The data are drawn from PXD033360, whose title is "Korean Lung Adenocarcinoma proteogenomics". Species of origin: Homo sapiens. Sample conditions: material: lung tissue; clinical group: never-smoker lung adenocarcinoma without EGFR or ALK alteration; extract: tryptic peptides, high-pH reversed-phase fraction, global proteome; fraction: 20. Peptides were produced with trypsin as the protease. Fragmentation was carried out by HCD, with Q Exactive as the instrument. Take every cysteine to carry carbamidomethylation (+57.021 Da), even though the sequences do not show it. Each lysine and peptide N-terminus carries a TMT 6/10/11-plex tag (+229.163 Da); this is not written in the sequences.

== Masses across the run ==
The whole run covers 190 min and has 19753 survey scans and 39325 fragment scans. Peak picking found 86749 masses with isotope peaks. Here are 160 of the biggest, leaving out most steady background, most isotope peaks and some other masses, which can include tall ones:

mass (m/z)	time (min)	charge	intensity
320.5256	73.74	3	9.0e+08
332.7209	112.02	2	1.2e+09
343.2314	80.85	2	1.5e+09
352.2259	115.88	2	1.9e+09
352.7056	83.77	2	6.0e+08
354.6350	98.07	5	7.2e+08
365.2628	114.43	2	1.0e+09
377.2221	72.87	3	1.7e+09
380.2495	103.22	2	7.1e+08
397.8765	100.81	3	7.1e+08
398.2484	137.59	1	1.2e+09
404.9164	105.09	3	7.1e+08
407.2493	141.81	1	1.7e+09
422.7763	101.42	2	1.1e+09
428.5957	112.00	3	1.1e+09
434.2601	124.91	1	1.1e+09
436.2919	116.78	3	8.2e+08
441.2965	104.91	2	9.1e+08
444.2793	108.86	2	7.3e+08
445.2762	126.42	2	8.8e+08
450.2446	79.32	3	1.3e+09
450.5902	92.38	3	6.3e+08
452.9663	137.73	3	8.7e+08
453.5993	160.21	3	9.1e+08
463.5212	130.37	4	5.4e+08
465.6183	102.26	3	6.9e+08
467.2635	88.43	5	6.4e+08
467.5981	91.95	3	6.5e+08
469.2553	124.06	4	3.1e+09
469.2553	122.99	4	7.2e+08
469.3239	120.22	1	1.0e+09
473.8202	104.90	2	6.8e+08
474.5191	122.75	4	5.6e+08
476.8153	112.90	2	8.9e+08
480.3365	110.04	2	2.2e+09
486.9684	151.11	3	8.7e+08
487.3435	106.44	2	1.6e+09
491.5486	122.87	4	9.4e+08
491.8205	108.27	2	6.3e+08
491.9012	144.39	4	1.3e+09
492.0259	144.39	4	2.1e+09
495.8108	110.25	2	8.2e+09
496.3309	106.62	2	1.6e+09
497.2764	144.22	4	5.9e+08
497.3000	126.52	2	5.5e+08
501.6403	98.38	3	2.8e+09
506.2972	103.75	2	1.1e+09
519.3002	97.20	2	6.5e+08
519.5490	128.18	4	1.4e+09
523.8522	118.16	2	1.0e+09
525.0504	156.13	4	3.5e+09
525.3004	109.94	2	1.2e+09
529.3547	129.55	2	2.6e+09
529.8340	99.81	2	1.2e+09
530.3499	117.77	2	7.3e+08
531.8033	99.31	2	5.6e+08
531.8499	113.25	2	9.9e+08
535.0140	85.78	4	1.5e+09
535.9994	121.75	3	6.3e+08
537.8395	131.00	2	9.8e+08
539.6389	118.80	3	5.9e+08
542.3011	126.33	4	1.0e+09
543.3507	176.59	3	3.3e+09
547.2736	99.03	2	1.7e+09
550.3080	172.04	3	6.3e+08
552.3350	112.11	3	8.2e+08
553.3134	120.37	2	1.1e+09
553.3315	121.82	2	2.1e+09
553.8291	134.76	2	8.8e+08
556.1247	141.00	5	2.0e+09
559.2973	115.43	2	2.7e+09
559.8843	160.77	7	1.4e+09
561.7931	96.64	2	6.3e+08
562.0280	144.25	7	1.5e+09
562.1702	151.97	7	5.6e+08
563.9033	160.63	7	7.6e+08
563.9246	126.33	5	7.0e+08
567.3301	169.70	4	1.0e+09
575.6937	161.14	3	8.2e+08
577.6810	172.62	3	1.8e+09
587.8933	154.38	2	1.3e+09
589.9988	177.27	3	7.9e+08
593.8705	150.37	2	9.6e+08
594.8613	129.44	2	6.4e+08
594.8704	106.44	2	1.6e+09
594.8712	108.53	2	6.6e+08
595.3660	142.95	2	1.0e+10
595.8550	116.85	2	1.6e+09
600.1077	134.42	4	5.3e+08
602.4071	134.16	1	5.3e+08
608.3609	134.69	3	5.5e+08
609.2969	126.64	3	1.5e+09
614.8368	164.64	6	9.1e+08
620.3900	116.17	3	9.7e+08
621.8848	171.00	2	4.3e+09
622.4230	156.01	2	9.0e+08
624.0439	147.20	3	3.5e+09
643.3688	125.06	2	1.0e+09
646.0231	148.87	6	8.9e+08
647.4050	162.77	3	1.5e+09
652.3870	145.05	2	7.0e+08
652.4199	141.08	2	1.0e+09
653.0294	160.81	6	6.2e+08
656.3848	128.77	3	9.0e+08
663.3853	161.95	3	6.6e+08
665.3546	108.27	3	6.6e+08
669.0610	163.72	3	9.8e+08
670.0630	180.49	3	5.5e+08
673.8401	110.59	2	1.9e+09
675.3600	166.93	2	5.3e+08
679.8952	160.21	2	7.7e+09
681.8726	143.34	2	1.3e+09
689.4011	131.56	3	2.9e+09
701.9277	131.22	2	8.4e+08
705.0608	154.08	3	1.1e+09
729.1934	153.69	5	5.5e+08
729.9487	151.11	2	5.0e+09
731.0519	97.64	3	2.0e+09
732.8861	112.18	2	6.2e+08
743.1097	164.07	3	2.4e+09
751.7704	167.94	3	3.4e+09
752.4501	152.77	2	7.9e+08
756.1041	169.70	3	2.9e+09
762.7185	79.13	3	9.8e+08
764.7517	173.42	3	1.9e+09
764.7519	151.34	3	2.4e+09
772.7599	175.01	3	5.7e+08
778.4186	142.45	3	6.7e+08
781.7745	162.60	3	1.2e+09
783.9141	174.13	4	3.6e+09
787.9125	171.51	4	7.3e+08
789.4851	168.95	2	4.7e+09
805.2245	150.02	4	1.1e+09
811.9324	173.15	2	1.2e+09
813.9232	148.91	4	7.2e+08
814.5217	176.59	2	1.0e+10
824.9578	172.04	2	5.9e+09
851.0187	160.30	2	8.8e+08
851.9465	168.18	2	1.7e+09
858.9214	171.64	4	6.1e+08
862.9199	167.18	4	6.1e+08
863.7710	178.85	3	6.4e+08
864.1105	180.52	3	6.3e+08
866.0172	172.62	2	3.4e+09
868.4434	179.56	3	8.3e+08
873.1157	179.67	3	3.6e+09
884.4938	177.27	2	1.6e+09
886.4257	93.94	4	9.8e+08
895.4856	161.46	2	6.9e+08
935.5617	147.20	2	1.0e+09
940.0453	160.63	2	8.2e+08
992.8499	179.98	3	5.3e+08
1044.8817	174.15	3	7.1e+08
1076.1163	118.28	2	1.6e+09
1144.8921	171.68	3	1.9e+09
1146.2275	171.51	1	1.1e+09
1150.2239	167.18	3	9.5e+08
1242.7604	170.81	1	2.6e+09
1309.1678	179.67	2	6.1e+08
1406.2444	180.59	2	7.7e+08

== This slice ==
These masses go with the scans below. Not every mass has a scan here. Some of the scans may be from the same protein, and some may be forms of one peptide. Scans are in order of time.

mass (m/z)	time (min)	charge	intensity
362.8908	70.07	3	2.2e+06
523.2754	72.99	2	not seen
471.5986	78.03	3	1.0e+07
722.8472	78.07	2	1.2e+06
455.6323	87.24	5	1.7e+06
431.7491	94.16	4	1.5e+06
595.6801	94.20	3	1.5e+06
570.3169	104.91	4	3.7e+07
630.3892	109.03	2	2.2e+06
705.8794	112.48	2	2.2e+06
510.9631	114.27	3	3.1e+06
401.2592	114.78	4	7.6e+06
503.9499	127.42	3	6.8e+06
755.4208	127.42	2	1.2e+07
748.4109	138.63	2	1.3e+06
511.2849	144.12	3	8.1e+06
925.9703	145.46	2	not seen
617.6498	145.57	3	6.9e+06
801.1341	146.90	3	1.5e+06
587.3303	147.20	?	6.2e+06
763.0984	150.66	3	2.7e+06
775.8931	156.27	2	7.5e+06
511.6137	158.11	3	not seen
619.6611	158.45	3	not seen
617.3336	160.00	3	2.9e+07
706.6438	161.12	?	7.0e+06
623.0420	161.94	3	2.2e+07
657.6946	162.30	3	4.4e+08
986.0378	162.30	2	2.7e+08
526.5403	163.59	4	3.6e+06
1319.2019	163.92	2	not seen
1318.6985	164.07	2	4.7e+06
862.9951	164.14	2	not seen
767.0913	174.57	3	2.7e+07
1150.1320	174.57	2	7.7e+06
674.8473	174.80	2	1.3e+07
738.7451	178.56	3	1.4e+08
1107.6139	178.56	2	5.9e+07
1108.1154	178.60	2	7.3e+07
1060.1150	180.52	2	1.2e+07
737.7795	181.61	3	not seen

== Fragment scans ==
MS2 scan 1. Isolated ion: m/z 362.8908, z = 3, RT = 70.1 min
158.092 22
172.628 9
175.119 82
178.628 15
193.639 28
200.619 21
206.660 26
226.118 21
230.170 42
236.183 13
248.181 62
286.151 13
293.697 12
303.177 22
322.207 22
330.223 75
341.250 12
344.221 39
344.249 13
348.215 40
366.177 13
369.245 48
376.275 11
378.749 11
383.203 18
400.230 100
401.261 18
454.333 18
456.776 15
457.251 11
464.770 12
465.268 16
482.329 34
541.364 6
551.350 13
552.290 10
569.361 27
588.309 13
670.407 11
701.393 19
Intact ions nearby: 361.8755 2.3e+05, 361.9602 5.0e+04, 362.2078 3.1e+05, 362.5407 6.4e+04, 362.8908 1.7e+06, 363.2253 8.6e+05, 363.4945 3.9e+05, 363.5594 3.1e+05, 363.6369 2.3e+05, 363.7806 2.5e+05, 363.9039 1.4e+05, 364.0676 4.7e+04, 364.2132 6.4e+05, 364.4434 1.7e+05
Top candidate: RLSTPQR
Probability: 99%
From: Protein AHNAK2 (AHNAK2, Q8IVF2)
Peaks accounted for:
y1-NH3: 158.092
y1: 175.119
b1^2+: 193.639
y3^2+: 200.619
int. PQ: 226.118
tag ion: 230.170
y2-NH3: 286.151
b3^2+: 293.697
y2: 303.177
b4^2+: 344.221
y3-NH3: 383.203
y3: 400.230
b6^2+: 456.776
b2-NH3: 482.329
b3-NH3: 569.361
y5: 588.309
b4-NH3: 670.407
y6: 701.393

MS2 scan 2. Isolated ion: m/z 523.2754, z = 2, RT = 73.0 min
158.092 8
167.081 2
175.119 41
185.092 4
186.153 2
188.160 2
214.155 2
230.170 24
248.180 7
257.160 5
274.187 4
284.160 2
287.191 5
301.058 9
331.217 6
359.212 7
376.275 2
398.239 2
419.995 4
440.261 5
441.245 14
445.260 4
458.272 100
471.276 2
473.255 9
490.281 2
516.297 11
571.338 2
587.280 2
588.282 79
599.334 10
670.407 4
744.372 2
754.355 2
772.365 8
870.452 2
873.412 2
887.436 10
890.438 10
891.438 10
Top candidate: ENDPSVR
Probability: 95%
From: Integrator complex subunit 4 (INTS4, Q96HW7) (or a close relative)
Peaks accounted for:
y1-NH3: 158.092
int. PS-H2O: 167.081
y1: 175.119
int. PS: 185.092
tag ion: 230.170
y2-NH3: 257.160
y2: 274.187
int. PSV: 284.160
a1: 331.217
b1: 359.212
y4-H2O: 440.261
y4-NH3: 441.245
a2: 445.260
y4: 458.272
b2: 473.255
b3: 588.282
a5: 744.372
b5-H2O: 754.355
b5: 772.365

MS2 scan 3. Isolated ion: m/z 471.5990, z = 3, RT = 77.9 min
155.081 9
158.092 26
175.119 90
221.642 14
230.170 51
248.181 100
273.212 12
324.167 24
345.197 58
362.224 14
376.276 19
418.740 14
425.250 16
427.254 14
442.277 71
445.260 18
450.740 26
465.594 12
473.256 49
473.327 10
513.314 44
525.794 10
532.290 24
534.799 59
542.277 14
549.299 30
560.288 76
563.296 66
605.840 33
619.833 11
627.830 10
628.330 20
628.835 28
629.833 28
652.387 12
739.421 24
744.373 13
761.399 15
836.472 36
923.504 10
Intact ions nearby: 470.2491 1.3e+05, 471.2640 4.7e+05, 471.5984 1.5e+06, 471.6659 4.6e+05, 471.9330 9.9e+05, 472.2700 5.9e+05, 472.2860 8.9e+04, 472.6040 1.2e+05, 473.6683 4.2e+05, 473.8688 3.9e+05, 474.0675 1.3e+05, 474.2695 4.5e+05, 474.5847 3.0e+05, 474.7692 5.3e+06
Top candidate: DQSPSRAPGLR
Probability: 99%
From: Heme oxygenase 1 (HMOX1, P09601)
Peaks accounted for:
int. PG: 155.081
y1-NH3: 158.092
y1: 175.119
y4^2+: 221.642
tag ion: 230.170
b1: 345.197
y8-NH3^2+: 418.740
y4-NH3: 425.250
y8^2+: 427.254
y4: 442.277
a2: 445.260
b6^2+: 450.740
precursor-H2O^3+: 465.594
b2: 473.256
y5: 513.314
y10-H2O^2+: 525.794
a3: 532.290
y10^2+: 534.799
b3-H2O: 542.277
b3: 560.288
b9^2+: 563.296
b10^2+: 619.833
y6-NH3: 652.387
y7-NH3: 739.421
b5: 744.373
y8-NH3: 836.472
y9-NH3: 923.504

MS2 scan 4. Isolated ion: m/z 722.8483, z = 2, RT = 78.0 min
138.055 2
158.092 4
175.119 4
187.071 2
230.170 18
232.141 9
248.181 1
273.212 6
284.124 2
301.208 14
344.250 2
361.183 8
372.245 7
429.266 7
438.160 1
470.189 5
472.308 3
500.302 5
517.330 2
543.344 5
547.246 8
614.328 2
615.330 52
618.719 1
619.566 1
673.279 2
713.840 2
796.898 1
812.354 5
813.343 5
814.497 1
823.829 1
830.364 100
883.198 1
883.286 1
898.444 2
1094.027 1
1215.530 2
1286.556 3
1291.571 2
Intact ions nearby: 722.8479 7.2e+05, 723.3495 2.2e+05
Top candidate: AAGADPGEGEEGR
Probability: 99%
From: WD repeat-containing protein 81 (WDR81, Q562E7)
Peaks accounted for:
y1-NH3: 158.092
y1: 175.119
int. AD: 187.071
tag ion: 230.170
y2: 232.141
a1: 273.212
int. ADP: 284.124
b1: 301.208
a2: 344.250
y3: 361.183
b2: 372.245
b3: 429.266
int. PGEGE: 470.189
a4: 472.308
b4: 500.302
y5: 547.246
b5: 615.330
precursor-H2O^2+: 713.840
y8-H2O: 812.354
y8-NH3: 813.343
y8: 830.364
b8: 898.444

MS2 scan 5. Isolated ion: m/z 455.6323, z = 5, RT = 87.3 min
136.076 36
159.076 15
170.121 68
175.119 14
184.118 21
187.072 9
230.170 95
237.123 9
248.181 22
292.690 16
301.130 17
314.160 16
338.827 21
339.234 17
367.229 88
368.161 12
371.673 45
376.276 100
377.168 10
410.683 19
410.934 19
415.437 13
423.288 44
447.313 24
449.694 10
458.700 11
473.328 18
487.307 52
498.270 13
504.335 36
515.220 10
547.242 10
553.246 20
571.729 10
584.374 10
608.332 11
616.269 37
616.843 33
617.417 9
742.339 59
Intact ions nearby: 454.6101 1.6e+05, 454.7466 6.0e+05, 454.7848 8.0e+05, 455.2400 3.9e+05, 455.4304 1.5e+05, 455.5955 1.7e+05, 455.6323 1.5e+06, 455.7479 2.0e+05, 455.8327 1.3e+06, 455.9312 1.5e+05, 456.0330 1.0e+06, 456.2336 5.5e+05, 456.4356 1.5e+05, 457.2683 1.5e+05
Top candidate: HMEDYHTDRQDIQK
Probability: 99%
From: Isoform 1 of Rho guanine nucleotide exchange factor 7 (ARHGEF7, Q14155-1) (or a close relative)
Peaks accounted for:
imm Y: 136.076
b1^2+: 184.118
tag ion: 230.170
int. YH: 301.130
b3^2+: 314.160
a1: 339.234
b1: 367.229
b4^2+: 371.673
y1: 376.276
y2-NH3: 487.307
b2: 498.270
y2: 504.335
int. DRQD: 515.220
b11^3+: 553.246
y8-NH3^2+: 608.332
y8^2+: 616.843
y3: 617.417
b4: 742.339

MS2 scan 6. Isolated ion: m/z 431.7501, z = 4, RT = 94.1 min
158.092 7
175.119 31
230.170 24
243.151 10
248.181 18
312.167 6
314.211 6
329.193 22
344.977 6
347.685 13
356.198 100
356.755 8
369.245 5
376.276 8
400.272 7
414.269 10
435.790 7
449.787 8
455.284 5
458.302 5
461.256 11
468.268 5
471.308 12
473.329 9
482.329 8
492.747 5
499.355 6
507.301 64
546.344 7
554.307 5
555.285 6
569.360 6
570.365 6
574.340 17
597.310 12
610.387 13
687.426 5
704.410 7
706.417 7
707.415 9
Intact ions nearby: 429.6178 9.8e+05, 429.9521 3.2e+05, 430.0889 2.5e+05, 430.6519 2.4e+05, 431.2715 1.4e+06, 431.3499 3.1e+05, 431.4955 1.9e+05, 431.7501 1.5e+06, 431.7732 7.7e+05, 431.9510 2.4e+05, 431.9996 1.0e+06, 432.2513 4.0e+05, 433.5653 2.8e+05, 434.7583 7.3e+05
Top candidate: RLQLSADPERPGR
Probability: 99%
From: Sharpin (SHARPIN, Q9H0F6)
Peaks accounted for:
y1-NH3: 158.092
y1: 175.119
tag ion: 230.170
y4^2+: 243.151
y3-NH3: 312.167
b3^2+: 314.211
y3: 329.193
y6-NH3^2+: 347.685
y6^2+: 356.198
b5^2+: 414.269
b6^2+: 449.787
y4-NH3: 468.268
b2-NH3: 482.329
y9^2+: 492.747
b2: 499.355
b7^2+: 507.301
y5-NH3: 597.310
b3-NH3: 610.387

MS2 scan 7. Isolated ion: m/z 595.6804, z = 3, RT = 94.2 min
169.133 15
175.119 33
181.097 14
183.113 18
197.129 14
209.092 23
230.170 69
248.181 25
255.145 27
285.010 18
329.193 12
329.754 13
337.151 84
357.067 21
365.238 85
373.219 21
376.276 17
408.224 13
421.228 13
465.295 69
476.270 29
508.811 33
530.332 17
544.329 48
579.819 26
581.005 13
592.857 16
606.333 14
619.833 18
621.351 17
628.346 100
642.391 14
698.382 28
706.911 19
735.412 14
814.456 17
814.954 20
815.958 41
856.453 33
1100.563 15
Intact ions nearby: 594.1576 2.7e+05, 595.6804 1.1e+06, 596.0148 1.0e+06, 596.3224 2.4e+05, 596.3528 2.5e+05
Top candidate: KVQDSAPVETPR
Probability: 99%
From: Heme oxygenase 1 (HMOX1, P09601)
Peaks accounted for:
y1: 175.119
tag ion: 230.170
y2-NH3: 255.145
y3: 373.219
b4^2+: 465.295
b5^2+: 508.811
b6^2+: 544.329
b7^2+: 592.857
b8^2+: 642.391
y6: 698.382
b9^2+: 706.911
y8: 856.453

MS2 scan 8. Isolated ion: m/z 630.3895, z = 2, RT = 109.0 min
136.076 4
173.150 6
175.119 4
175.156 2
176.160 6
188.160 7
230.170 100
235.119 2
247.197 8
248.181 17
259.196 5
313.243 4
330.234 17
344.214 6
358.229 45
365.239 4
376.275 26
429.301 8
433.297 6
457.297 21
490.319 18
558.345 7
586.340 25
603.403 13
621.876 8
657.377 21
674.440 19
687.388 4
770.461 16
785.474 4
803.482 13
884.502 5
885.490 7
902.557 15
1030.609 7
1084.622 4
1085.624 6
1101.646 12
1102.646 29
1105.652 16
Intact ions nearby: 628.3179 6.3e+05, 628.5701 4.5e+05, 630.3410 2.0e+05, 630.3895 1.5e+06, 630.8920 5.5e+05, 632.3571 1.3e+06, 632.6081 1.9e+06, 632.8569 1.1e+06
Top candidate: QVEALNK
Probability: 99%
From: Phosphatidylinositol 4,5-bisphosphate 3-kinase catalytic subunit beta isoform (PIK3CB, P42338)
Peaks accounted for:
tag ion: 230.170
a1: 330.234
b1: 358.229
y1: 376.275
a2: 429.301
b2: 457.297
y2: 490.319
a3: 558.345
b3: 586.340
y3: 603.403
precursor-NH3^2+: 621.876
b4: 657.377
y4: 674.440
b5: 770.461
y5-H2O: 785.474
y5: 803.482
b6: 884.502
y6: 902.557

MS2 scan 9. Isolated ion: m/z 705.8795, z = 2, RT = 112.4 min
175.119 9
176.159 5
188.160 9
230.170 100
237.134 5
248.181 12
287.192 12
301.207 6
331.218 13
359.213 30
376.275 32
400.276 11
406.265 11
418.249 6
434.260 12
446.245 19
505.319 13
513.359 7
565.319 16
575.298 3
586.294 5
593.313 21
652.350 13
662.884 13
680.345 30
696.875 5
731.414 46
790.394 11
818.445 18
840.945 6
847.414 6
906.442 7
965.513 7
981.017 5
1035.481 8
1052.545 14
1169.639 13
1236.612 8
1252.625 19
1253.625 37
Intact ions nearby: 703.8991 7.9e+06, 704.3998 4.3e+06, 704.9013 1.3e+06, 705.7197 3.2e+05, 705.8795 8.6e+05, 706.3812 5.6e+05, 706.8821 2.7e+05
Top candidate: ESFSPEEK
Probability: 99%
From: Protein AHNAK2 (AHNAK2, Q8IVF2)
Peaks accounted for:
tag ion: 230.170
a1: 331.218
b1: 359.213
y1: 376.275
a2: 418.249
b2: 446.245
y2: 505.319
a3: 565.319
b3-H2O: 575.298
b3: 593.313
a4: 652.350
b4: 680.345
precursor-H2O^2+: 696.875
y4: 731.414
y5: 818.445
b6: 906.442
y6: 965.513
b7: 1035.481
y7: 1052.545

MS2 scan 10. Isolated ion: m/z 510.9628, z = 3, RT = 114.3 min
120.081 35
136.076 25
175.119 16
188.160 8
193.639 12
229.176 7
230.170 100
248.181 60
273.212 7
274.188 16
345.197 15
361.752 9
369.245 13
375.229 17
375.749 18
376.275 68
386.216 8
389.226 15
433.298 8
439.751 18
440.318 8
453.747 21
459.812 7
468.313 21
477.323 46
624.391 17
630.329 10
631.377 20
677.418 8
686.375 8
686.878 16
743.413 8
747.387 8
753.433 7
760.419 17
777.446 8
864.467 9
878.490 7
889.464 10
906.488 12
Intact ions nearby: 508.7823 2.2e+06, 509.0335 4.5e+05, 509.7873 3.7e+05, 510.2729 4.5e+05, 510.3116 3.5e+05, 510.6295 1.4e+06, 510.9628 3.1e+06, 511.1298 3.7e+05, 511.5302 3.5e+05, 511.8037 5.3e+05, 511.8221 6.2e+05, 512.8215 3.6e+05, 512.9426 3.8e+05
Top candidate: RVYEEFTK with an M+1 precursor
Probability: 99%
From: Integrator complex subunit 4 (INTS4, Q96HW7)
Peaks accounted for:
imm F: 120.081
imm Y: 136.076
b1^2+: 193.639
tag ion: 230.170
y1: 376.275
b4^2+: 389.226
b5^2+: 453.747
b2-NH3: 468.313
y2: 477.323
y3: 624.391
b3-NH3: 631.377
y4: 753.433
b4-NH3: 760.419
b4: 777.446
y5-H2O: 864.467
a5: 878.490
b5-NH3: 889.464
b5: 906.488

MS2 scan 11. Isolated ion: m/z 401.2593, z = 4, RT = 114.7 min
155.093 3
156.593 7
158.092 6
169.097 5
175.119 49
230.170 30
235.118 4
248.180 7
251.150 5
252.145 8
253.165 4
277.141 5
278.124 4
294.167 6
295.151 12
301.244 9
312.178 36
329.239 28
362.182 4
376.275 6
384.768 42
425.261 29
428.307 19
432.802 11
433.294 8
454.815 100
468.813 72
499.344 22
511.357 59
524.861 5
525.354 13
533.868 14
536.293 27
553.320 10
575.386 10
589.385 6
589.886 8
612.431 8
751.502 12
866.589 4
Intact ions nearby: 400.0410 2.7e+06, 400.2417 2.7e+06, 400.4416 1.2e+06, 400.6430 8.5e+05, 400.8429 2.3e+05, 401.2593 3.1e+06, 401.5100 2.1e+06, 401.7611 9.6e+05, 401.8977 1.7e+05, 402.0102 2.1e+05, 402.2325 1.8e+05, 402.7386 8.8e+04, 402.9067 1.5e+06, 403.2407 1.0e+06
Top candidate: VVAIRPAIQIHR
Probability: 99%
From: Chondroitin sulfate proteoglycan 4 (CSPG4, Q6UVK1)
Peaks accounted for:
y2^2+: 156.593
y1-NH3: 158.092
int. PA: 169.097
y1: 175.119
tag ion: 230.170
int. IH: 251.150
y2-H2O: 294.167
y2-NH3: 295.151
a1: 301.244
y2: 312.178
b1: 329.239
b5^2+: 384.768
y3: 425.261
b2: 428.307
b6^2+: 433.294
b7^2+: 468.813
b3: 499.344
b8^2+: 525.354
y4-NH3: 536.293
y4: 553.320
b9^2+: 589.385
b9^2+ isotope: 589.886
b4: 612.431
b5-NH3: 751.502

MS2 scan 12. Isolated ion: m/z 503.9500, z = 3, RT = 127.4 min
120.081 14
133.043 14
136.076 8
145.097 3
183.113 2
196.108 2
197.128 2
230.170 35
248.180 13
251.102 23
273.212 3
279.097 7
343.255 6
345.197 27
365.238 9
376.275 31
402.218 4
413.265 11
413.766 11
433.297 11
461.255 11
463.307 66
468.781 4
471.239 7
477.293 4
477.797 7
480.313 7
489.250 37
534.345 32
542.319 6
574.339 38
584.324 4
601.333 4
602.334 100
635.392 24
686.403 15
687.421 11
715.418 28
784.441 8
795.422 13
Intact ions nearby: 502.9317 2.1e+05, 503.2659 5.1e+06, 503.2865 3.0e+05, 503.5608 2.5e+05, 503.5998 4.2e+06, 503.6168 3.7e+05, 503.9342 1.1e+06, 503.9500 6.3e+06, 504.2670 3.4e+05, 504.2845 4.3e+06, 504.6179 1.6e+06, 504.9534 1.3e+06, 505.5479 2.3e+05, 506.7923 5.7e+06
Top candidate: N[Deamidated]GSLICTASK
Probability: 99%
From: Coronin-1C (CORO1C, Q9ULV4)
Peaks accounted for:
imm C(cam): 133.043
tag ion: 230.170
b1: 345.197
y1: 376.275
b2: 402.218
a3: 461.255
y2: 463.307
b3-H2O: 471.239
b3: 489.250
y3: 534.345
a4: 574.339
b4-H2O: 584.324
b4: 602.334
y4: 635.392
a5: 687.421
b5: 715.418
y5: 795.422

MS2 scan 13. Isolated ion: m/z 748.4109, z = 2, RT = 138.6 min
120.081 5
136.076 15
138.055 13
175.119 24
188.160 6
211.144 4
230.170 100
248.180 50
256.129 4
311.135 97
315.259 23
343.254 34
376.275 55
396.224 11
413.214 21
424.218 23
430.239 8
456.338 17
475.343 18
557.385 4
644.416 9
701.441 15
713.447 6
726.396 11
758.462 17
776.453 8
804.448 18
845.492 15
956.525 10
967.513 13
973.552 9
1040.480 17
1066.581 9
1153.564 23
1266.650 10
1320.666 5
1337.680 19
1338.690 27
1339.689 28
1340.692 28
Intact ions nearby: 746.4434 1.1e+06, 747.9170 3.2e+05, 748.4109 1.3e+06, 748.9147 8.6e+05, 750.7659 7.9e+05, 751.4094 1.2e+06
Top candidate: LLTSCYVGPTR
Probability: 99%
From: WD repeat-containing protein 81 (WDR81, Q562E7)
Peaks accounted for:
imm Y: 136.076
y1: 175.119
tag ion: 230.170
int. GPT: 256.129
a1: 315.259
b1: 343.254
y4-NH3: 413.214
y4: 430.239
b2: 456.338
b3: 557.385
b4: 644.416
a5: 776.453
b5: 804.448
b6: 967.513
y9: 1040.480
b7: 1066.581
y10: 1153.564

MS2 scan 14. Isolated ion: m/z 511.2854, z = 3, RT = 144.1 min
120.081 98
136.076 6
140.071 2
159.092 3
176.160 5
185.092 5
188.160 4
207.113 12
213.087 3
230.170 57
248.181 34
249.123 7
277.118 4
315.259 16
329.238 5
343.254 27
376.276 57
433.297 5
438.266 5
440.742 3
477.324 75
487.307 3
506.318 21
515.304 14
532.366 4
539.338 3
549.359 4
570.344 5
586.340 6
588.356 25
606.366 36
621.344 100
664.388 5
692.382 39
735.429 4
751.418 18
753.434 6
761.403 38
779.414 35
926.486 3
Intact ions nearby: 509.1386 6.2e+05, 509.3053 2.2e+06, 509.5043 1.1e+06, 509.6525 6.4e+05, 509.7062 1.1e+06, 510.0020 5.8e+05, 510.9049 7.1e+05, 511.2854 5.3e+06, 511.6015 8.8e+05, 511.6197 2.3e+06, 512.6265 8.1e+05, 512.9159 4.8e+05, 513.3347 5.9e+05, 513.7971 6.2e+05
Top candidate: not identified

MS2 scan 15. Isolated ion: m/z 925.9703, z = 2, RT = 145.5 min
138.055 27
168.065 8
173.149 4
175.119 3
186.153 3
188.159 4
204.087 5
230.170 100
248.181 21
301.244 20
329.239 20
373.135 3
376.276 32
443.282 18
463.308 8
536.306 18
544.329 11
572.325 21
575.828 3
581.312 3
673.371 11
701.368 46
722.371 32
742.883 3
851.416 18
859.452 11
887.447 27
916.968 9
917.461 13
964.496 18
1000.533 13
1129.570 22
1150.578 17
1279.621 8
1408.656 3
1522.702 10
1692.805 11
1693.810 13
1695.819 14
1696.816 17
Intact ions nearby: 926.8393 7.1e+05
Top candidate: VNEEWLEGECK
Probability: 99%
From: Neutrophil cytosol factor 2 (NCF2, P19878)
Peaks accounted for:
tag ion: 230.170
a1: 301.244
b1: 329.239
int. NEE: 373.135
y1: 376.276
b2: 443.282
y2: 536.306
a3: 544.329
b3: 572.325
a4: 673.371
b4: 701.368
y4: 722.371
y5: 851.416
a5: 859.452
b5: 887.447
precursor-H2O^2+: 916.968
precursor-NH3^2+: 917.461
y6: 964.496
b6: 1000.533
b7: 1129.570
y7: 1150.578
y8: 1279.621
y9: 1408.656
y10: 1522.702

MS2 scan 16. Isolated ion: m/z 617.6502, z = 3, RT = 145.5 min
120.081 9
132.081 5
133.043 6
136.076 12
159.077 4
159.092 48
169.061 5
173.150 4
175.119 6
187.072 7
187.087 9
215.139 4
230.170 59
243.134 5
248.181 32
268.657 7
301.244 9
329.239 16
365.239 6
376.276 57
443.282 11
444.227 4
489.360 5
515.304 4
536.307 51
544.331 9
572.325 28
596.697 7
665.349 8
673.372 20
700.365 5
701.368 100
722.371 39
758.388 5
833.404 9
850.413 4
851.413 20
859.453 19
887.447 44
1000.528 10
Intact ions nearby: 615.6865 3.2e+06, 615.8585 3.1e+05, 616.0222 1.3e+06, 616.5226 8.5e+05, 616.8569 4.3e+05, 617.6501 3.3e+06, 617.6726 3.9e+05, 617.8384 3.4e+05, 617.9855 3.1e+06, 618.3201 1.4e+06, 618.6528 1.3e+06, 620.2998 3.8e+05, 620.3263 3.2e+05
Same neutral mass as scan 15, in a different charge state and at about the same time. Shared peaks include that scan's b3, b4, b5, b6, y1, y2, y4 and y5.
Top candidate: VNEEWLEGECK
Probability: 99%
From: Neutrophil cytosol factor 2 (NCF2, P19878)
Peaks accounted for:
imm C(cam): 133.043
int. EG-CO: 159.077
imm W: 159.092
int. EG-H2O: 169.061
int. EG: 187.072
int. LE-CO: 215.139
tag ion: 230.170
int. LE: 243.134
y2^2+: 268.657
a1: 301.244
b1: 329.239
y1: 376.276
b2: 443.282
y2: 536.307
a3: 544.331
b3: 572.325
y3: 665.349
a4: 673.372
b4: 701.368
y4: 722.371
y5-H2O: 833.404
y5: 851.413
a5: 859.453
b5: 887.447
b6: 1000.528

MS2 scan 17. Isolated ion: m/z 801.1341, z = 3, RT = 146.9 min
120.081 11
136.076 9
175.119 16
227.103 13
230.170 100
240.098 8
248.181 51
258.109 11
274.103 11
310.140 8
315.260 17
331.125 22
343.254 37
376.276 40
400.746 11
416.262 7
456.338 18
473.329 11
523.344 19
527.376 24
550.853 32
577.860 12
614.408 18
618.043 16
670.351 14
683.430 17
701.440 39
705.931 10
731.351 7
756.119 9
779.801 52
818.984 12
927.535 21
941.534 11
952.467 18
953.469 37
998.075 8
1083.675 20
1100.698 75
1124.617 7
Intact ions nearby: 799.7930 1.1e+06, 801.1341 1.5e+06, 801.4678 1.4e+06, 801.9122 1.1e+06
Top candidate: IIASSPEM[Oxidation]NLPTVSALRK
Probability: 90%
From: Pyrroline-5-carboxylate reductase 2 (PYCR2, Q96C36)
Peaks accounted for:
int. PE: 227.103
tag ion: 230.170
a1: 315.260
b1: 343.254
y1: 376.276
b2: 456.338
b3: 527.376
y8^2+: 550.853
b4: 614.408
b5-H2O: 683.430
b5: 701.440
precursor-CH4SO^3+: 779.801
b7: 927.535
y8-NH3: 1083.675
y8: 1100.698
b9-CH4SO: 1124.617

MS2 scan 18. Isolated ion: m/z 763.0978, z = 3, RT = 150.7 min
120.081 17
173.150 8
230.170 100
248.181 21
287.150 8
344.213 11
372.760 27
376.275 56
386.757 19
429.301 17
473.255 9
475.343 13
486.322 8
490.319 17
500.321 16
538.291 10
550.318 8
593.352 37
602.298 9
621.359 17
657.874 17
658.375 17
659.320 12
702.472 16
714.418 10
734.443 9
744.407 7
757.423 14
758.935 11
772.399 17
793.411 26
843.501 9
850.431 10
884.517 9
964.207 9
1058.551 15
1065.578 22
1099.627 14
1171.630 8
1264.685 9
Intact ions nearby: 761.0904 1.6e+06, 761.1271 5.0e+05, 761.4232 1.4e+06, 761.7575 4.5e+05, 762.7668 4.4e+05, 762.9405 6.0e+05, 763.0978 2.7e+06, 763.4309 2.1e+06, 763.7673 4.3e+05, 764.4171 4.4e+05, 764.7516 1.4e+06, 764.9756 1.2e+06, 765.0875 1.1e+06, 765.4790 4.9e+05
Top candidate: NEEGIFRLPGQDNLVK
Probability: 99%
From: Rho GTPase-activating protein 25 (ARHGAP25, P42331)
Peaks accounted for:
imm F: 120.081
tag ion: 230.170
b1: 344.213
y1: 376.275
b2: 473.255
y2: 475.343
b7^2+: 538.291
y8^2+: 550.318
b3: 602.298
b4: 659.320
y4: 702.472
a5: 744.407
precursor-NH3^3+: 757.423
b5: 772.399
b12^2+: 793.411
y13^2+: 843.501
b13^2+: 850.431
b7-NH3: 1058.551
y8: 1099.627
b8-NH3: 1171.630

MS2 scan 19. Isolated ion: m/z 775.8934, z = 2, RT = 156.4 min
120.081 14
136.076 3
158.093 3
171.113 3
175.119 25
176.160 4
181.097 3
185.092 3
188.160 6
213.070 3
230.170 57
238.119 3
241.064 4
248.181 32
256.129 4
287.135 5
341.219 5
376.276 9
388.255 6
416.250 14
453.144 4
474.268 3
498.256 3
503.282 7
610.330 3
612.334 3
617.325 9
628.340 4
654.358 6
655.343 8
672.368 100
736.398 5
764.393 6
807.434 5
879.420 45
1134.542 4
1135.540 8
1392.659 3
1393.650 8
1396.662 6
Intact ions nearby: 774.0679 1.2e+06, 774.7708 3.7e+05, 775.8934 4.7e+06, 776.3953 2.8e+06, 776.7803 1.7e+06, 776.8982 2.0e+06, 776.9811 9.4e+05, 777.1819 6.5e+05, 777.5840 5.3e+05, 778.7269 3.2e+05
Top candidate: WSNFDPTGLER
Probability: 99%
From: ATPase family AAA domain-containing protein 3A (ATAD3A, Q9NVI7) (or a close relative)
Peaks accounted for:
imm F: 120.081
y1-NH3: 158.093
int. GL: 171.113
y1: 175.119
tag ion: 230.170
int. PTG-H2O: 238.119
int. PTG: 256.129
y2-NH3: 287.135
a1: 388.255
b1: 416.250
y4: 474.268
int. PTGLE: 498.256
b2: 503.282
b3: 617.325
y6-H2O: 654.358
y6-NH3: 655.343
y6: 672.368
a4: 736.398
b4: 764.393
b5: 879.420
b8: 1134.542
y10: 1135.540

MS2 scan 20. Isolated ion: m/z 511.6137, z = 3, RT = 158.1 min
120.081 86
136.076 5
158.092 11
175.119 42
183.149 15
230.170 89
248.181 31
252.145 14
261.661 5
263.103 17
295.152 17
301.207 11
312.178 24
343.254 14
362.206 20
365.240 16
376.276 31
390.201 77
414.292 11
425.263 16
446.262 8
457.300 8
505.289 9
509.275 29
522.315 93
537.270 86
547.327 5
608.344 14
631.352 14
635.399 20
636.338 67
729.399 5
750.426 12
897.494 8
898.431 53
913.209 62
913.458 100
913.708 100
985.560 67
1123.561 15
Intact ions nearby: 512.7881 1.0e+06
Top candidate: CFVFDLPIHR
Probability: 99%
From: Guanylate-binding protein 3 (GBP3, Q9H0R5)
Peaks accounted for:
imm F: 120.081
y1-NH3: 158.092
y1: 175.119
tag ion: 230.170
y4^2+: 261.661
int. FD: 263.103
y2-NH3: 295.152
y2: 312.178
a1: 362.206
b1: 390.201
y3: 425.263
y4-NH3: 505.289
a2: 509.275
y4: 522.315
b2: 537.270
a3: 608.344
y5: 635.399
b3: 636.338
y6: 750.426
y7: 897.494
b5: 898.431

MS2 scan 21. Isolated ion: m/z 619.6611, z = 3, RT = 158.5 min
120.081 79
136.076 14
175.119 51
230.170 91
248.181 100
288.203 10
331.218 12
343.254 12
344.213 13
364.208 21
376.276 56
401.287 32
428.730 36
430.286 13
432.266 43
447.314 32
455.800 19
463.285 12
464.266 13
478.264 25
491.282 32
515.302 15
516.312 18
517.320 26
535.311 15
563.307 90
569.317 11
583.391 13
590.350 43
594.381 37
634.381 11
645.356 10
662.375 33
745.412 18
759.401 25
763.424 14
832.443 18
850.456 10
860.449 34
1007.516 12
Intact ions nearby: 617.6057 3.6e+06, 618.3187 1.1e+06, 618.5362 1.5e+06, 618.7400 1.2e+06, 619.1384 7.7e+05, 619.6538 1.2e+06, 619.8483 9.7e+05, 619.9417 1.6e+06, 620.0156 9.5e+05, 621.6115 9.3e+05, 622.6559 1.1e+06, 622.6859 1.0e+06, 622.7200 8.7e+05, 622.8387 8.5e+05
Top candidate: TTMVTSFTNEDLLR
Probability: 99%
From: Chondroitin sulfate proteoglycan 4 (CSPG4, Q6UVK1)
Peaks accounted for:
imm F: 120.081
y1: 175.119
tag ion: 230.170
y2: 288.203
b1: 331.218
y3: 401.287
b2: 432.266
y4: 516.312
a3: 535.311
b3: 563.307
a4: 634.381
y5: 645.356
b4: 662.375
b5-H2O: 745.412
y6: 759.401
b5: 763.424
b6-H2O: 832.443
b6: 850.456
y7: 860.449
y8: 1007.516

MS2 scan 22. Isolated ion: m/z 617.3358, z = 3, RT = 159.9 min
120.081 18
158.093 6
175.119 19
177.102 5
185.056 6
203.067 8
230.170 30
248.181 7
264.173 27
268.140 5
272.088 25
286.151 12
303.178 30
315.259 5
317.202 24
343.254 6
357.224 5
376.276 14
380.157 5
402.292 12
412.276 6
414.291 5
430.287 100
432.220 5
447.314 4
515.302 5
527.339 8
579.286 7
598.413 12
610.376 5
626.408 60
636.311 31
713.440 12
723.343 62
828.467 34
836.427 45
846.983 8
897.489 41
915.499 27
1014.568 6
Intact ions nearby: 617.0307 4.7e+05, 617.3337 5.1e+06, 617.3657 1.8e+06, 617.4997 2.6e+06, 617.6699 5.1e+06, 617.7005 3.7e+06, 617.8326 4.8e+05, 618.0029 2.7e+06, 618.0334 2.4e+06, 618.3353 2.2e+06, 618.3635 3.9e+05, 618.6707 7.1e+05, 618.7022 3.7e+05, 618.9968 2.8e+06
Top candidate: SLPVSDSVLSGFEQR
Probability: 99%
From: Complement component C8 gamma chain (C8G, P07360)
Peaks accounted for:
imm F: 120.081
y1-NH3: 158.093
y1: 175.119
int. SD-H2O: 185.056
int. SD: 203.067
tag ion: 230.170
y2-NH3: 286.151
y2: 303.178
b1: 317.202
a2: 402.292
b2-H2O: 412.276
b2: 430.287
y3: 432.220
b3: 527.339
y4: 579.286
a4: 598.413
b4: 626.408
y5: 636.311
b5: 713.440
y6: 723.343
b6: 828.467
y7: 836.427
b7-H2O: 897.489
b7: 915.499
b8: 1014.568

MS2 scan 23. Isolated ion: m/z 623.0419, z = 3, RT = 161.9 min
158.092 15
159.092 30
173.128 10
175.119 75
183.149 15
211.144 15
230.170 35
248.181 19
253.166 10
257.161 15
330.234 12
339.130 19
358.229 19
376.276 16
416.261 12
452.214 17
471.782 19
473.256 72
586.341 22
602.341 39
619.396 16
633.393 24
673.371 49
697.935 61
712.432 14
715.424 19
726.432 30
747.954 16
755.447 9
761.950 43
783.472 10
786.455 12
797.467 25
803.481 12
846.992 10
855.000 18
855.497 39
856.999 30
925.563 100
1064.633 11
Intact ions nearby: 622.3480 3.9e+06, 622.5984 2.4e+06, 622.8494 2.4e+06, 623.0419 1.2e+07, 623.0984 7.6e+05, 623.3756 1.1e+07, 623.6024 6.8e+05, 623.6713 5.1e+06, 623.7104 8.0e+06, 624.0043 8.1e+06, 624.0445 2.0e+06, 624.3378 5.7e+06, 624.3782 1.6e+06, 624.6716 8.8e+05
Top candidate: QDLSLRPLIWAAVR
Probability: 99%
From: L-fucose kinase (FCSK, Q8N0W3)
Peaks accounted for:
y1-NH3: 158.092
imm W: 159.092
y1: 175.119
int. PL-CO: 183.149
int. PL: 211.144
tag ion: 230.170
y2-NH3: 257.161
a1: 330.234
b1: 358.229
y4: 416.261
b6^2+: 471.782
b2: 473.256
b3: 586.341
y5: 602.341
b9^2+: 633.393
b4: 673.371
y12^2+: 697.935
y6: 715.424
b10^2+: 726.432
y13^2+: 755.447
b11^2+: 761.950
b5: 786.455
b12^2+: 797.467
y8: 925.563
y9-NH3: 1064.633

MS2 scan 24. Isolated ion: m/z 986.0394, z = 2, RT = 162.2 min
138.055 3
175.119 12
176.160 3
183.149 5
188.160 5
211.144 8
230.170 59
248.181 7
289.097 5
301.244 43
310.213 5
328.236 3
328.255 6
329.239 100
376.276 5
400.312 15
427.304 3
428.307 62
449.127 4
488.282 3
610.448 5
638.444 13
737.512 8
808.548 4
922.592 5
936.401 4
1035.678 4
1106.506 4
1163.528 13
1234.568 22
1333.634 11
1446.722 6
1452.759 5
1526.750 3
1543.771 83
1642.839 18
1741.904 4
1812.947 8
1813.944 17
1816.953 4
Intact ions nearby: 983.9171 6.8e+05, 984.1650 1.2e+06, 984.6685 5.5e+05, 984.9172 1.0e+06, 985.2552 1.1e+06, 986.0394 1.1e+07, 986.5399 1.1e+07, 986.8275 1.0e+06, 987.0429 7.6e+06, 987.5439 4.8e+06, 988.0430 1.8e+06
Top candidate: VVPLVAGGICQCLAER
Probability: 99%
From: Pulmonary surfactant-associated protein B (SFTPB, P07988)
Peaks accounted for:
y1: 175.119
int. PL-CO: 183.149
int. PL: 211.144
tag ion: 230.170
int. CQ: 289.097
a1: 301.244
int. VPL: 310.213
b1: 329.239
a2: 400.312
b2: 428.307
int. CQC: 449.127
y4: 488.282
a4: 610.448
b4: 638.444
b5: 737.512
b6: 808.548
b8: 922.592
y7: 936.401
b9: 1035.678
y9: 1106.506
y10: 1163.528
y11: 1234.568
y12: 1333.634
y13: 1446.722
y14-NH3: 1526.750
y14: 1543.771
y15: 1642.839

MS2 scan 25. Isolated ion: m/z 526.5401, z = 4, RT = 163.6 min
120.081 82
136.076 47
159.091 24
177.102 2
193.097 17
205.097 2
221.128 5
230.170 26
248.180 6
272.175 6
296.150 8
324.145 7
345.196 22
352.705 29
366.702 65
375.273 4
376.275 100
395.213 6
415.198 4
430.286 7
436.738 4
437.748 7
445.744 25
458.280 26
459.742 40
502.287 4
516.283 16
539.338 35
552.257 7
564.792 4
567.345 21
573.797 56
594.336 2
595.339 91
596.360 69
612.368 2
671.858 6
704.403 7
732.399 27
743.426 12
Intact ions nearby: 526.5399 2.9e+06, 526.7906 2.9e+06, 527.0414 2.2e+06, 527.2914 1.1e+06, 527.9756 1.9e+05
Top candidate: DLHHWIDLTFGYK
Probability: 99%
From: WD repeat-containing protein 81 (WDR81, Q562E7)
Peaks accounted for:
imm F: 120.081
imm Y: 136.076
imm W: 159.091
int. FG-CO: 177.102
int. FG: 205.097
tag ion: 230.170
int. HW-CO: 296.150
int. HW: 324.145
b1: 345.196
b4^2+: 366.702
y1: 376.275
int. WID: 415.198
a2: 430.286
b2: 458.280
b5^2+: 459.742
b6^2+: 516.283
y2: 539.338
int. HWID: 552.257
b7-H2O^2+: 564.792
a3: 567.345
b7^2+: 573.797
b3: 595.339
y3: 596.360
b9-H2O^2+: 671.858
a4: 704.403
b4: 732.399
y4: 743.426

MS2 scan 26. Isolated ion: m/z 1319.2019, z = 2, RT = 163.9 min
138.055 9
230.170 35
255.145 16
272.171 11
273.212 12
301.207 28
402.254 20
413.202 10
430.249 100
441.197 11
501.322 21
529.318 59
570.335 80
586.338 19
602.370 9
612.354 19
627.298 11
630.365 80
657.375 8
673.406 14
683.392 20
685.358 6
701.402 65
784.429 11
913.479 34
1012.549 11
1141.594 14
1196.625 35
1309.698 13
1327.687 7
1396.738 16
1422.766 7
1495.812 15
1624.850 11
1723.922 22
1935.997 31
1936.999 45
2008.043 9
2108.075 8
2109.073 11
Top candidate: AEVTAPDVEVSLPSVEVDVQAPR with an M+1 precursor
Probability: 90%
From: Protein AHNAK2 (AHNAK2, Q8IVF2)
Peaks accounted for:
tag ion: 230.170
y2-NH3: 255.145
y2: 272.171
a1: 273.212
b1: 301.207
a2: 402.254
int. PSVE: 413.202
b2: 430.249
int. PDVE: 441.197
a3: 501.322
b3: 529.318
y5: 570.335
a4: 602.370
b4-H2O: 612.354
int. PDVEVS: 627.298
b4: 630.365
a5: 673.406
b5-H2O: 683.392
y6: 685.358
b5: 701.402
y7: 784.429
b7: 913.479
b8: 1012.549
b9: 1141.594
y11: 1196.625
y12: 1309.698
b11: 1327.687
y13: 1396.738
b12-H2O: 1422.766
y14: 1495.812
b14: 1624.850
b15: 1723.922
y18: 1935.997
y18 isotope: 1936.999
y20: 2108.075
y20 isotope: 2109.073

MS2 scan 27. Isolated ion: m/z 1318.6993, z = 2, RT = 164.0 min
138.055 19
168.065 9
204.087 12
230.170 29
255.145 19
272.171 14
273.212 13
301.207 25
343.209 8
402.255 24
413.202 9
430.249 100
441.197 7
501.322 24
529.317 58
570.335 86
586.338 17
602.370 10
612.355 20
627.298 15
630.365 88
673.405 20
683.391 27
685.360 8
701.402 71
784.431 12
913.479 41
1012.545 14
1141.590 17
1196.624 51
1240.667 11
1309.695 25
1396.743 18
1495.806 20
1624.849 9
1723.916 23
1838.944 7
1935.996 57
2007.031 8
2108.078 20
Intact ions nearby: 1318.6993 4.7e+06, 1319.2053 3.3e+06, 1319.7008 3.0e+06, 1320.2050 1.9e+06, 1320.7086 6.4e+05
Top candidate: AEVTAPDVEVSLPSVEVDVQAPR
Probability: 99%
From: Protein AHNAK2 (AHNAK2, Q8IVF2)
Peaks accounted for:
tag ion: 230.170
y2-NH3: 255.145
y2: 272.171
a1: 273.212
b1: 301.207
y3: 343.209
a2: 402.255
int. PSVE: 413.202
b2: 430.249
int. PDVE: 441.197
a3: 501.322
b3: 529.317
y5: 570.335
a4: 602.370
b4-H2O: 612.355
int. PDVEVS: 627.298
b4: 630.365
a5: 673.405
b5-H2O: 683.391
y6: 685.360
b5: 701.402
y7: 784.431
b7: 913.479
b8: 1012.545
b9: 1141.590
y11: 1196.624
b10: 1240.667
y13: 1396.743
y14: 1495.806
b14: 1624.849
b15: 1723.916
y17: 1838.944
y18: 1935.996
y19: 2007.031
y20: 2108.078

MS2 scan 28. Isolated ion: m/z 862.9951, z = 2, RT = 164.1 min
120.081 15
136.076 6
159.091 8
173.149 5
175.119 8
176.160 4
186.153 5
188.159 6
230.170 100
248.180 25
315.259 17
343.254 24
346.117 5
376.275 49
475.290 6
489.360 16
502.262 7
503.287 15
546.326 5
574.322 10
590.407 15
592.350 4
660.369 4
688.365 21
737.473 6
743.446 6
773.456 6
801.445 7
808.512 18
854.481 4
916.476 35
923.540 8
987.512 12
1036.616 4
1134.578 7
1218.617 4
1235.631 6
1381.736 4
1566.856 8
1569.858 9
Top candidate: LCANLDAFTIK with an M+1 precursor
Probability: 99%
From: Interferon-induced helicase C domain-containing protein 1 (IFIH1, Q9BYX4)
Peaks accounted for:
imm F: 120.081
tag ion: 230.170
a1: 315.259
b1: 343.254
int. CAN: 346.117
y1: 376.275
a2: 475.290
y2: 489.360
b2: 503.287
a3: 546.326
b3: 574.322
y3: 590.407
a4: 660.369
b4: 688.365
y4: 737.473
a5: 773.456
b5: 801.445
y5: 808.512
b6: 916.476
y6: 923.540
b7: 987.512
y7: 1036.616
b8: 1134.578
b9: 1235.631
y10: 1381.736

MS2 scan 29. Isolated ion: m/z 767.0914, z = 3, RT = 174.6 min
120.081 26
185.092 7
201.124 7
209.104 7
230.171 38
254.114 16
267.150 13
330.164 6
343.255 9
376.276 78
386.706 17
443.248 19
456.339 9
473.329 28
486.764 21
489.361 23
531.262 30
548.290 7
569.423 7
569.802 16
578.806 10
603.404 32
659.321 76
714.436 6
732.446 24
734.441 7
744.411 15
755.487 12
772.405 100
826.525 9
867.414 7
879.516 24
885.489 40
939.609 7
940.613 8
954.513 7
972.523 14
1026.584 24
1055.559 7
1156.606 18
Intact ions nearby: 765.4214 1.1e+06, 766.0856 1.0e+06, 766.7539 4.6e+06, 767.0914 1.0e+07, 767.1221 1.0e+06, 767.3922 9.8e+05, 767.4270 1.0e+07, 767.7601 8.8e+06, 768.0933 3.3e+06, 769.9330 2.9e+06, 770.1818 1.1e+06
Top candidate: EGDQLLSTTVFFENIK
Probability: 99%
From: Protein AHNAK2 (AHNAK2, Q8IVF2)
Peaks accounted for:
imm F: 120.081
int. LS: 201.124
tag ion: 230.171
y1: 376.276
y2: 489.361
b3: 531.262
y3: 603.404
b4: 659.321
y4-H2O: 714.436
y4: 732.446
a5: 744.411
b5: 772.405
y5: 879.516
b6: 885.489
b7-H2O: 954.513
b7: 972.523
y6: 1026.584
b8-H2O: 1055.559
b9-H2O: 1156.606

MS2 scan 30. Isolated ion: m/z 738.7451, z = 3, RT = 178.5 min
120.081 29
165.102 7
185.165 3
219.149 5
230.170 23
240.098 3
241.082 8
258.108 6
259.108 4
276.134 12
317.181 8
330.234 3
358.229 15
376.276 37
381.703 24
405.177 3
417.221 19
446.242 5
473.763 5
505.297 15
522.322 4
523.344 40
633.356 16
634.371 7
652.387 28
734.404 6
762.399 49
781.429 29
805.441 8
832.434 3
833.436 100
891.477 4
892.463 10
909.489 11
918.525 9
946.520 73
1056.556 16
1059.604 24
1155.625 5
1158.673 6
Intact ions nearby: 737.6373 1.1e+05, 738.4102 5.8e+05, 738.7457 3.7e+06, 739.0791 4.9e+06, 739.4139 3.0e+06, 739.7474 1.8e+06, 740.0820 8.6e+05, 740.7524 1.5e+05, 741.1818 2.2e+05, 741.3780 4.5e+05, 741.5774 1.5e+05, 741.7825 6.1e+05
Top candidate: QFQEAIIVFQEEFK
Probability: 99%
From: Tetraspanin-8 (TSPAN8, P19075)
Peaks accounted for:
imm F: 120.081
tag ion: 230.170
int. QE-H2O: 240.098
int. QE: 258.108
int. FQ: 276.134
a1: 330.234
b1: 358.229
y1: 376.276
int. FQE: 405.177
y5-H2O^2+: 446.242
b2: 505.297
y2: 523.344
b3: 633.356
y3-H2O: 634.371
y3: 652.387
a4: 734.404
b4: 762.399
y4: 781.429
a5: 805.441
b5: 833.436
y5-H2O: 891.477
y5-NH3: 892.463
y5: 909.489
a6: 918.525
b6: 946.520
y6: 1056.556
b7: 1059.604
y7: 1155.625
b8: 1158.673

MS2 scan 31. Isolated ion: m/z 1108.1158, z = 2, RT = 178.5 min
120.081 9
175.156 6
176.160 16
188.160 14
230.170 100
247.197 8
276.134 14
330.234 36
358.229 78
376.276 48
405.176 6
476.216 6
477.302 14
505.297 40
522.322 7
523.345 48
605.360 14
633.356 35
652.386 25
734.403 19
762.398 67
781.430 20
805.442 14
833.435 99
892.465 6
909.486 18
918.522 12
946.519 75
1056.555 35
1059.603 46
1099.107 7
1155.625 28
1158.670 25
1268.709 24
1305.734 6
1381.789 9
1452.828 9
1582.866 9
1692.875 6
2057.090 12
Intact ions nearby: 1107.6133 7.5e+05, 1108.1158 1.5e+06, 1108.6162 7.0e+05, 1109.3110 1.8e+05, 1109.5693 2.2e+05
Top candidate: QFQEAIIVFQEEFK with an M+1 precursor
Probability: 99%
From: Tetraspanin-8 (TSPAN8, P19075)
Peaks accounted for:
imm F: 120.081
tag ion: 230.170
int. FQ: 276.134
a1: 330.234
b1: 358.229
y1: 376.276
int. FQE: 405.176
int. FQEA: 476.216
a2: 477.302
b2: 505.297
y2: 523.345
a3: 605.360
b3: 633.356
y3: 652.386
a4: 734.403
b4: 762.398
y4: 781.430
a5: 805.442
b5: 833.435
y5-NH3: 892.465
y5: 909.486
a6: 918.522
b6: 946.519
y6: 1056.555
b7: 1059.603
precursor-NH3^2+: 1099.107
y7: 1155.625
b8: 1158.670
y8: 1268.709
b9: 1305.734
y9: 1381.789
y10: 1452.828

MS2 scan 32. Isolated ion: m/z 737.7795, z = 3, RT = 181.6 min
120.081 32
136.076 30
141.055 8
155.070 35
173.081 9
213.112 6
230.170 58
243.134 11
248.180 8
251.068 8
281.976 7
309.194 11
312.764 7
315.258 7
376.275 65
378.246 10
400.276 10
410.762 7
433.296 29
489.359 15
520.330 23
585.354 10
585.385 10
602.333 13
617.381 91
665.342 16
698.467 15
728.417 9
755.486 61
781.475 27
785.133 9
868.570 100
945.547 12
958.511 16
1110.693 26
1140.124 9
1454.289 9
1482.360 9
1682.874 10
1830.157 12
Top candidate: ELLLGLLELIEEPSGK
Probability: 99%
From: Glomulin (GLMN, Q92990)
Peaks accounted for:
tag ion: 230.170
int. LE: 243.134
y4^2+: 309.194
y1: 376.275
y2: 433.296
y3: 520.330
b3: 585.385
y4: 617.381
b4: 698.467
y5-H2O: 728.417
b5: 755.486
b6: 868.570
b8: 1110.693

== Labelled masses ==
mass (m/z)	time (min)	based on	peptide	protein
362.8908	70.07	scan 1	RLSTPQR	AHNAK2
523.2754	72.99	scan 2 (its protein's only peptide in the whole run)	ENDPSVR	INTS4 (or a close relative) (rests on one peptide)
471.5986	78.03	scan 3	DQSPSRAPGLR	HMOX1
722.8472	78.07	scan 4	AAGADPGEGEEGR	WDR81
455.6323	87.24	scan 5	HMEDYHTDRQDIQK	ARHGEF7 (or a close relative)
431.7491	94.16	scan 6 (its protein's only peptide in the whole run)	RLQLSADPERPGR	SHARPIN (rests on one peptide)
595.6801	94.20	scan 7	KVQDSAPVETPR	HMOX1
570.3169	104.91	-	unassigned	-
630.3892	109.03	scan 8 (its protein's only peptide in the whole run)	QVEALNK	PIK3CB (rests on one peptide)
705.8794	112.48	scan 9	ESFSPEEK	AHNAK2
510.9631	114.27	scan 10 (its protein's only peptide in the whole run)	RVYEEFTK with an M+1 precursor	INTS4 (rests on one peptide)
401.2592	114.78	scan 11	VVAIRPAIQIHR	CSPG4
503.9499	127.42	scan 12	N[Deamidated]GSLICTASK	CORO1C
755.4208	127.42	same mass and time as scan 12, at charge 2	N[Deamidated]GSLICTASK	CORO1C
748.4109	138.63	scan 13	LLTSCYVGPTR	WDR81
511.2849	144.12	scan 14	unassigned	-
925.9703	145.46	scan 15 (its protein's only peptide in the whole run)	VNEEWLEGECK	NCF2 (rests on one peptide)
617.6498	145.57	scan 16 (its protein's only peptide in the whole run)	VNEEWLEGECK	NCF2 (rests on one peptide)
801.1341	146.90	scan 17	IIASSPEM[Oxidation]NLPTVSALRK	PYCR2
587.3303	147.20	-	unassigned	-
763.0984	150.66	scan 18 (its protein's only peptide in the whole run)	NEEGIFRLPGQDNLVK	ARHGAP25 (rests on one peptide)
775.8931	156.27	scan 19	WSNFDPTGLER	ATAD3A (or a close relative)
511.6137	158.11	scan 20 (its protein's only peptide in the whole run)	CFVFDLPIHR	GBP3 (rests on one peptide)
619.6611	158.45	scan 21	TTMVTSFTNEDLLR	CSPG4
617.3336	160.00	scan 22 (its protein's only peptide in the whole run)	SLPVSDSVLSGFEQR	C8G (rests on one peptide)
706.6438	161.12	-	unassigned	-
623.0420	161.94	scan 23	QDLSLRPLIWAAVR	FCSK
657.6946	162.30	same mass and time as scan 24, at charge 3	VVPLVAGGICQCLAER	SFTPB
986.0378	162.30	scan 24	VVPLVAGGICQCLAER	SFTPB
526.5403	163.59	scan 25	DLHHWIDLTFGYK	WDR81
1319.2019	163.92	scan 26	AEVTAPDVEVSLPSVEVDVQAPR with an M+1 precursor	AHNAK2
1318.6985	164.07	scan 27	AEVTAPDVEVSLPSVEVDVQAPR	AHNAK2
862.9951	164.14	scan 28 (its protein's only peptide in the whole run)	LCANLDAFTIK with an M+1 precursor	IFIH1 (rests on one peptide)
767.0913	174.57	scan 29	EGDQLLSTTVFFENIK	AHNAK2
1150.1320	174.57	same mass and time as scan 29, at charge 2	EGDQLLSTTVFFENIK	AHNAK2
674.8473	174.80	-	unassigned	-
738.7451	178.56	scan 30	QFQEAIIVFQEEFK	TSPAN8
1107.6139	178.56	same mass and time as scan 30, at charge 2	QFQEAIIVFQEEFK	TSPAN8
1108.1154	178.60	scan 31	QFQEAIIVFQEEFK with an M+1 precursor	TSPAN8
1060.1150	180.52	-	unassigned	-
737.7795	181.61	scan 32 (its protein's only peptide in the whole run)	ELLLGLLELIEEPSGK	GLMN (rests on one peptide)

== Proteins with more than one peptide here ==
- Scans 1, 9, 26, 27 and 29: 4 peptides of Protein AHNAK2 (AHNAK2, Q8IVF2). These scans cover residues 155-170, 507-513, 3755-3777 and 5738-5745 of its 5795 residues.
- Scans 2 and 10: 2 peptides of Integrator complex subunit 4 (INTS4, Q96HW7). These scans cover residues 8-15 and 83-89 of its 963 residues. 1 of the peptides could also come from a close relative.
- Scans 3 and 7: 2 peptides of Heme oxygenase 1 (HMOX1, P09601). These scans cover residues 227-237 and 243-254 of its 288 residues.
- Scans 4, 13 and 25: 3 peptides of WD repeat-containing protein 81 (WDR81, Q562E7). These scans cover residues 540-552, 706-718 and 1252-1262 of its 1941 residues.
- Scans 11 and 21: 2 peptides of Chondroitin sulfate proteoglycan 4 (CSPG4, Q6UVK1). These scans cover residues 656-667 and 954-967 of its 2322 residues.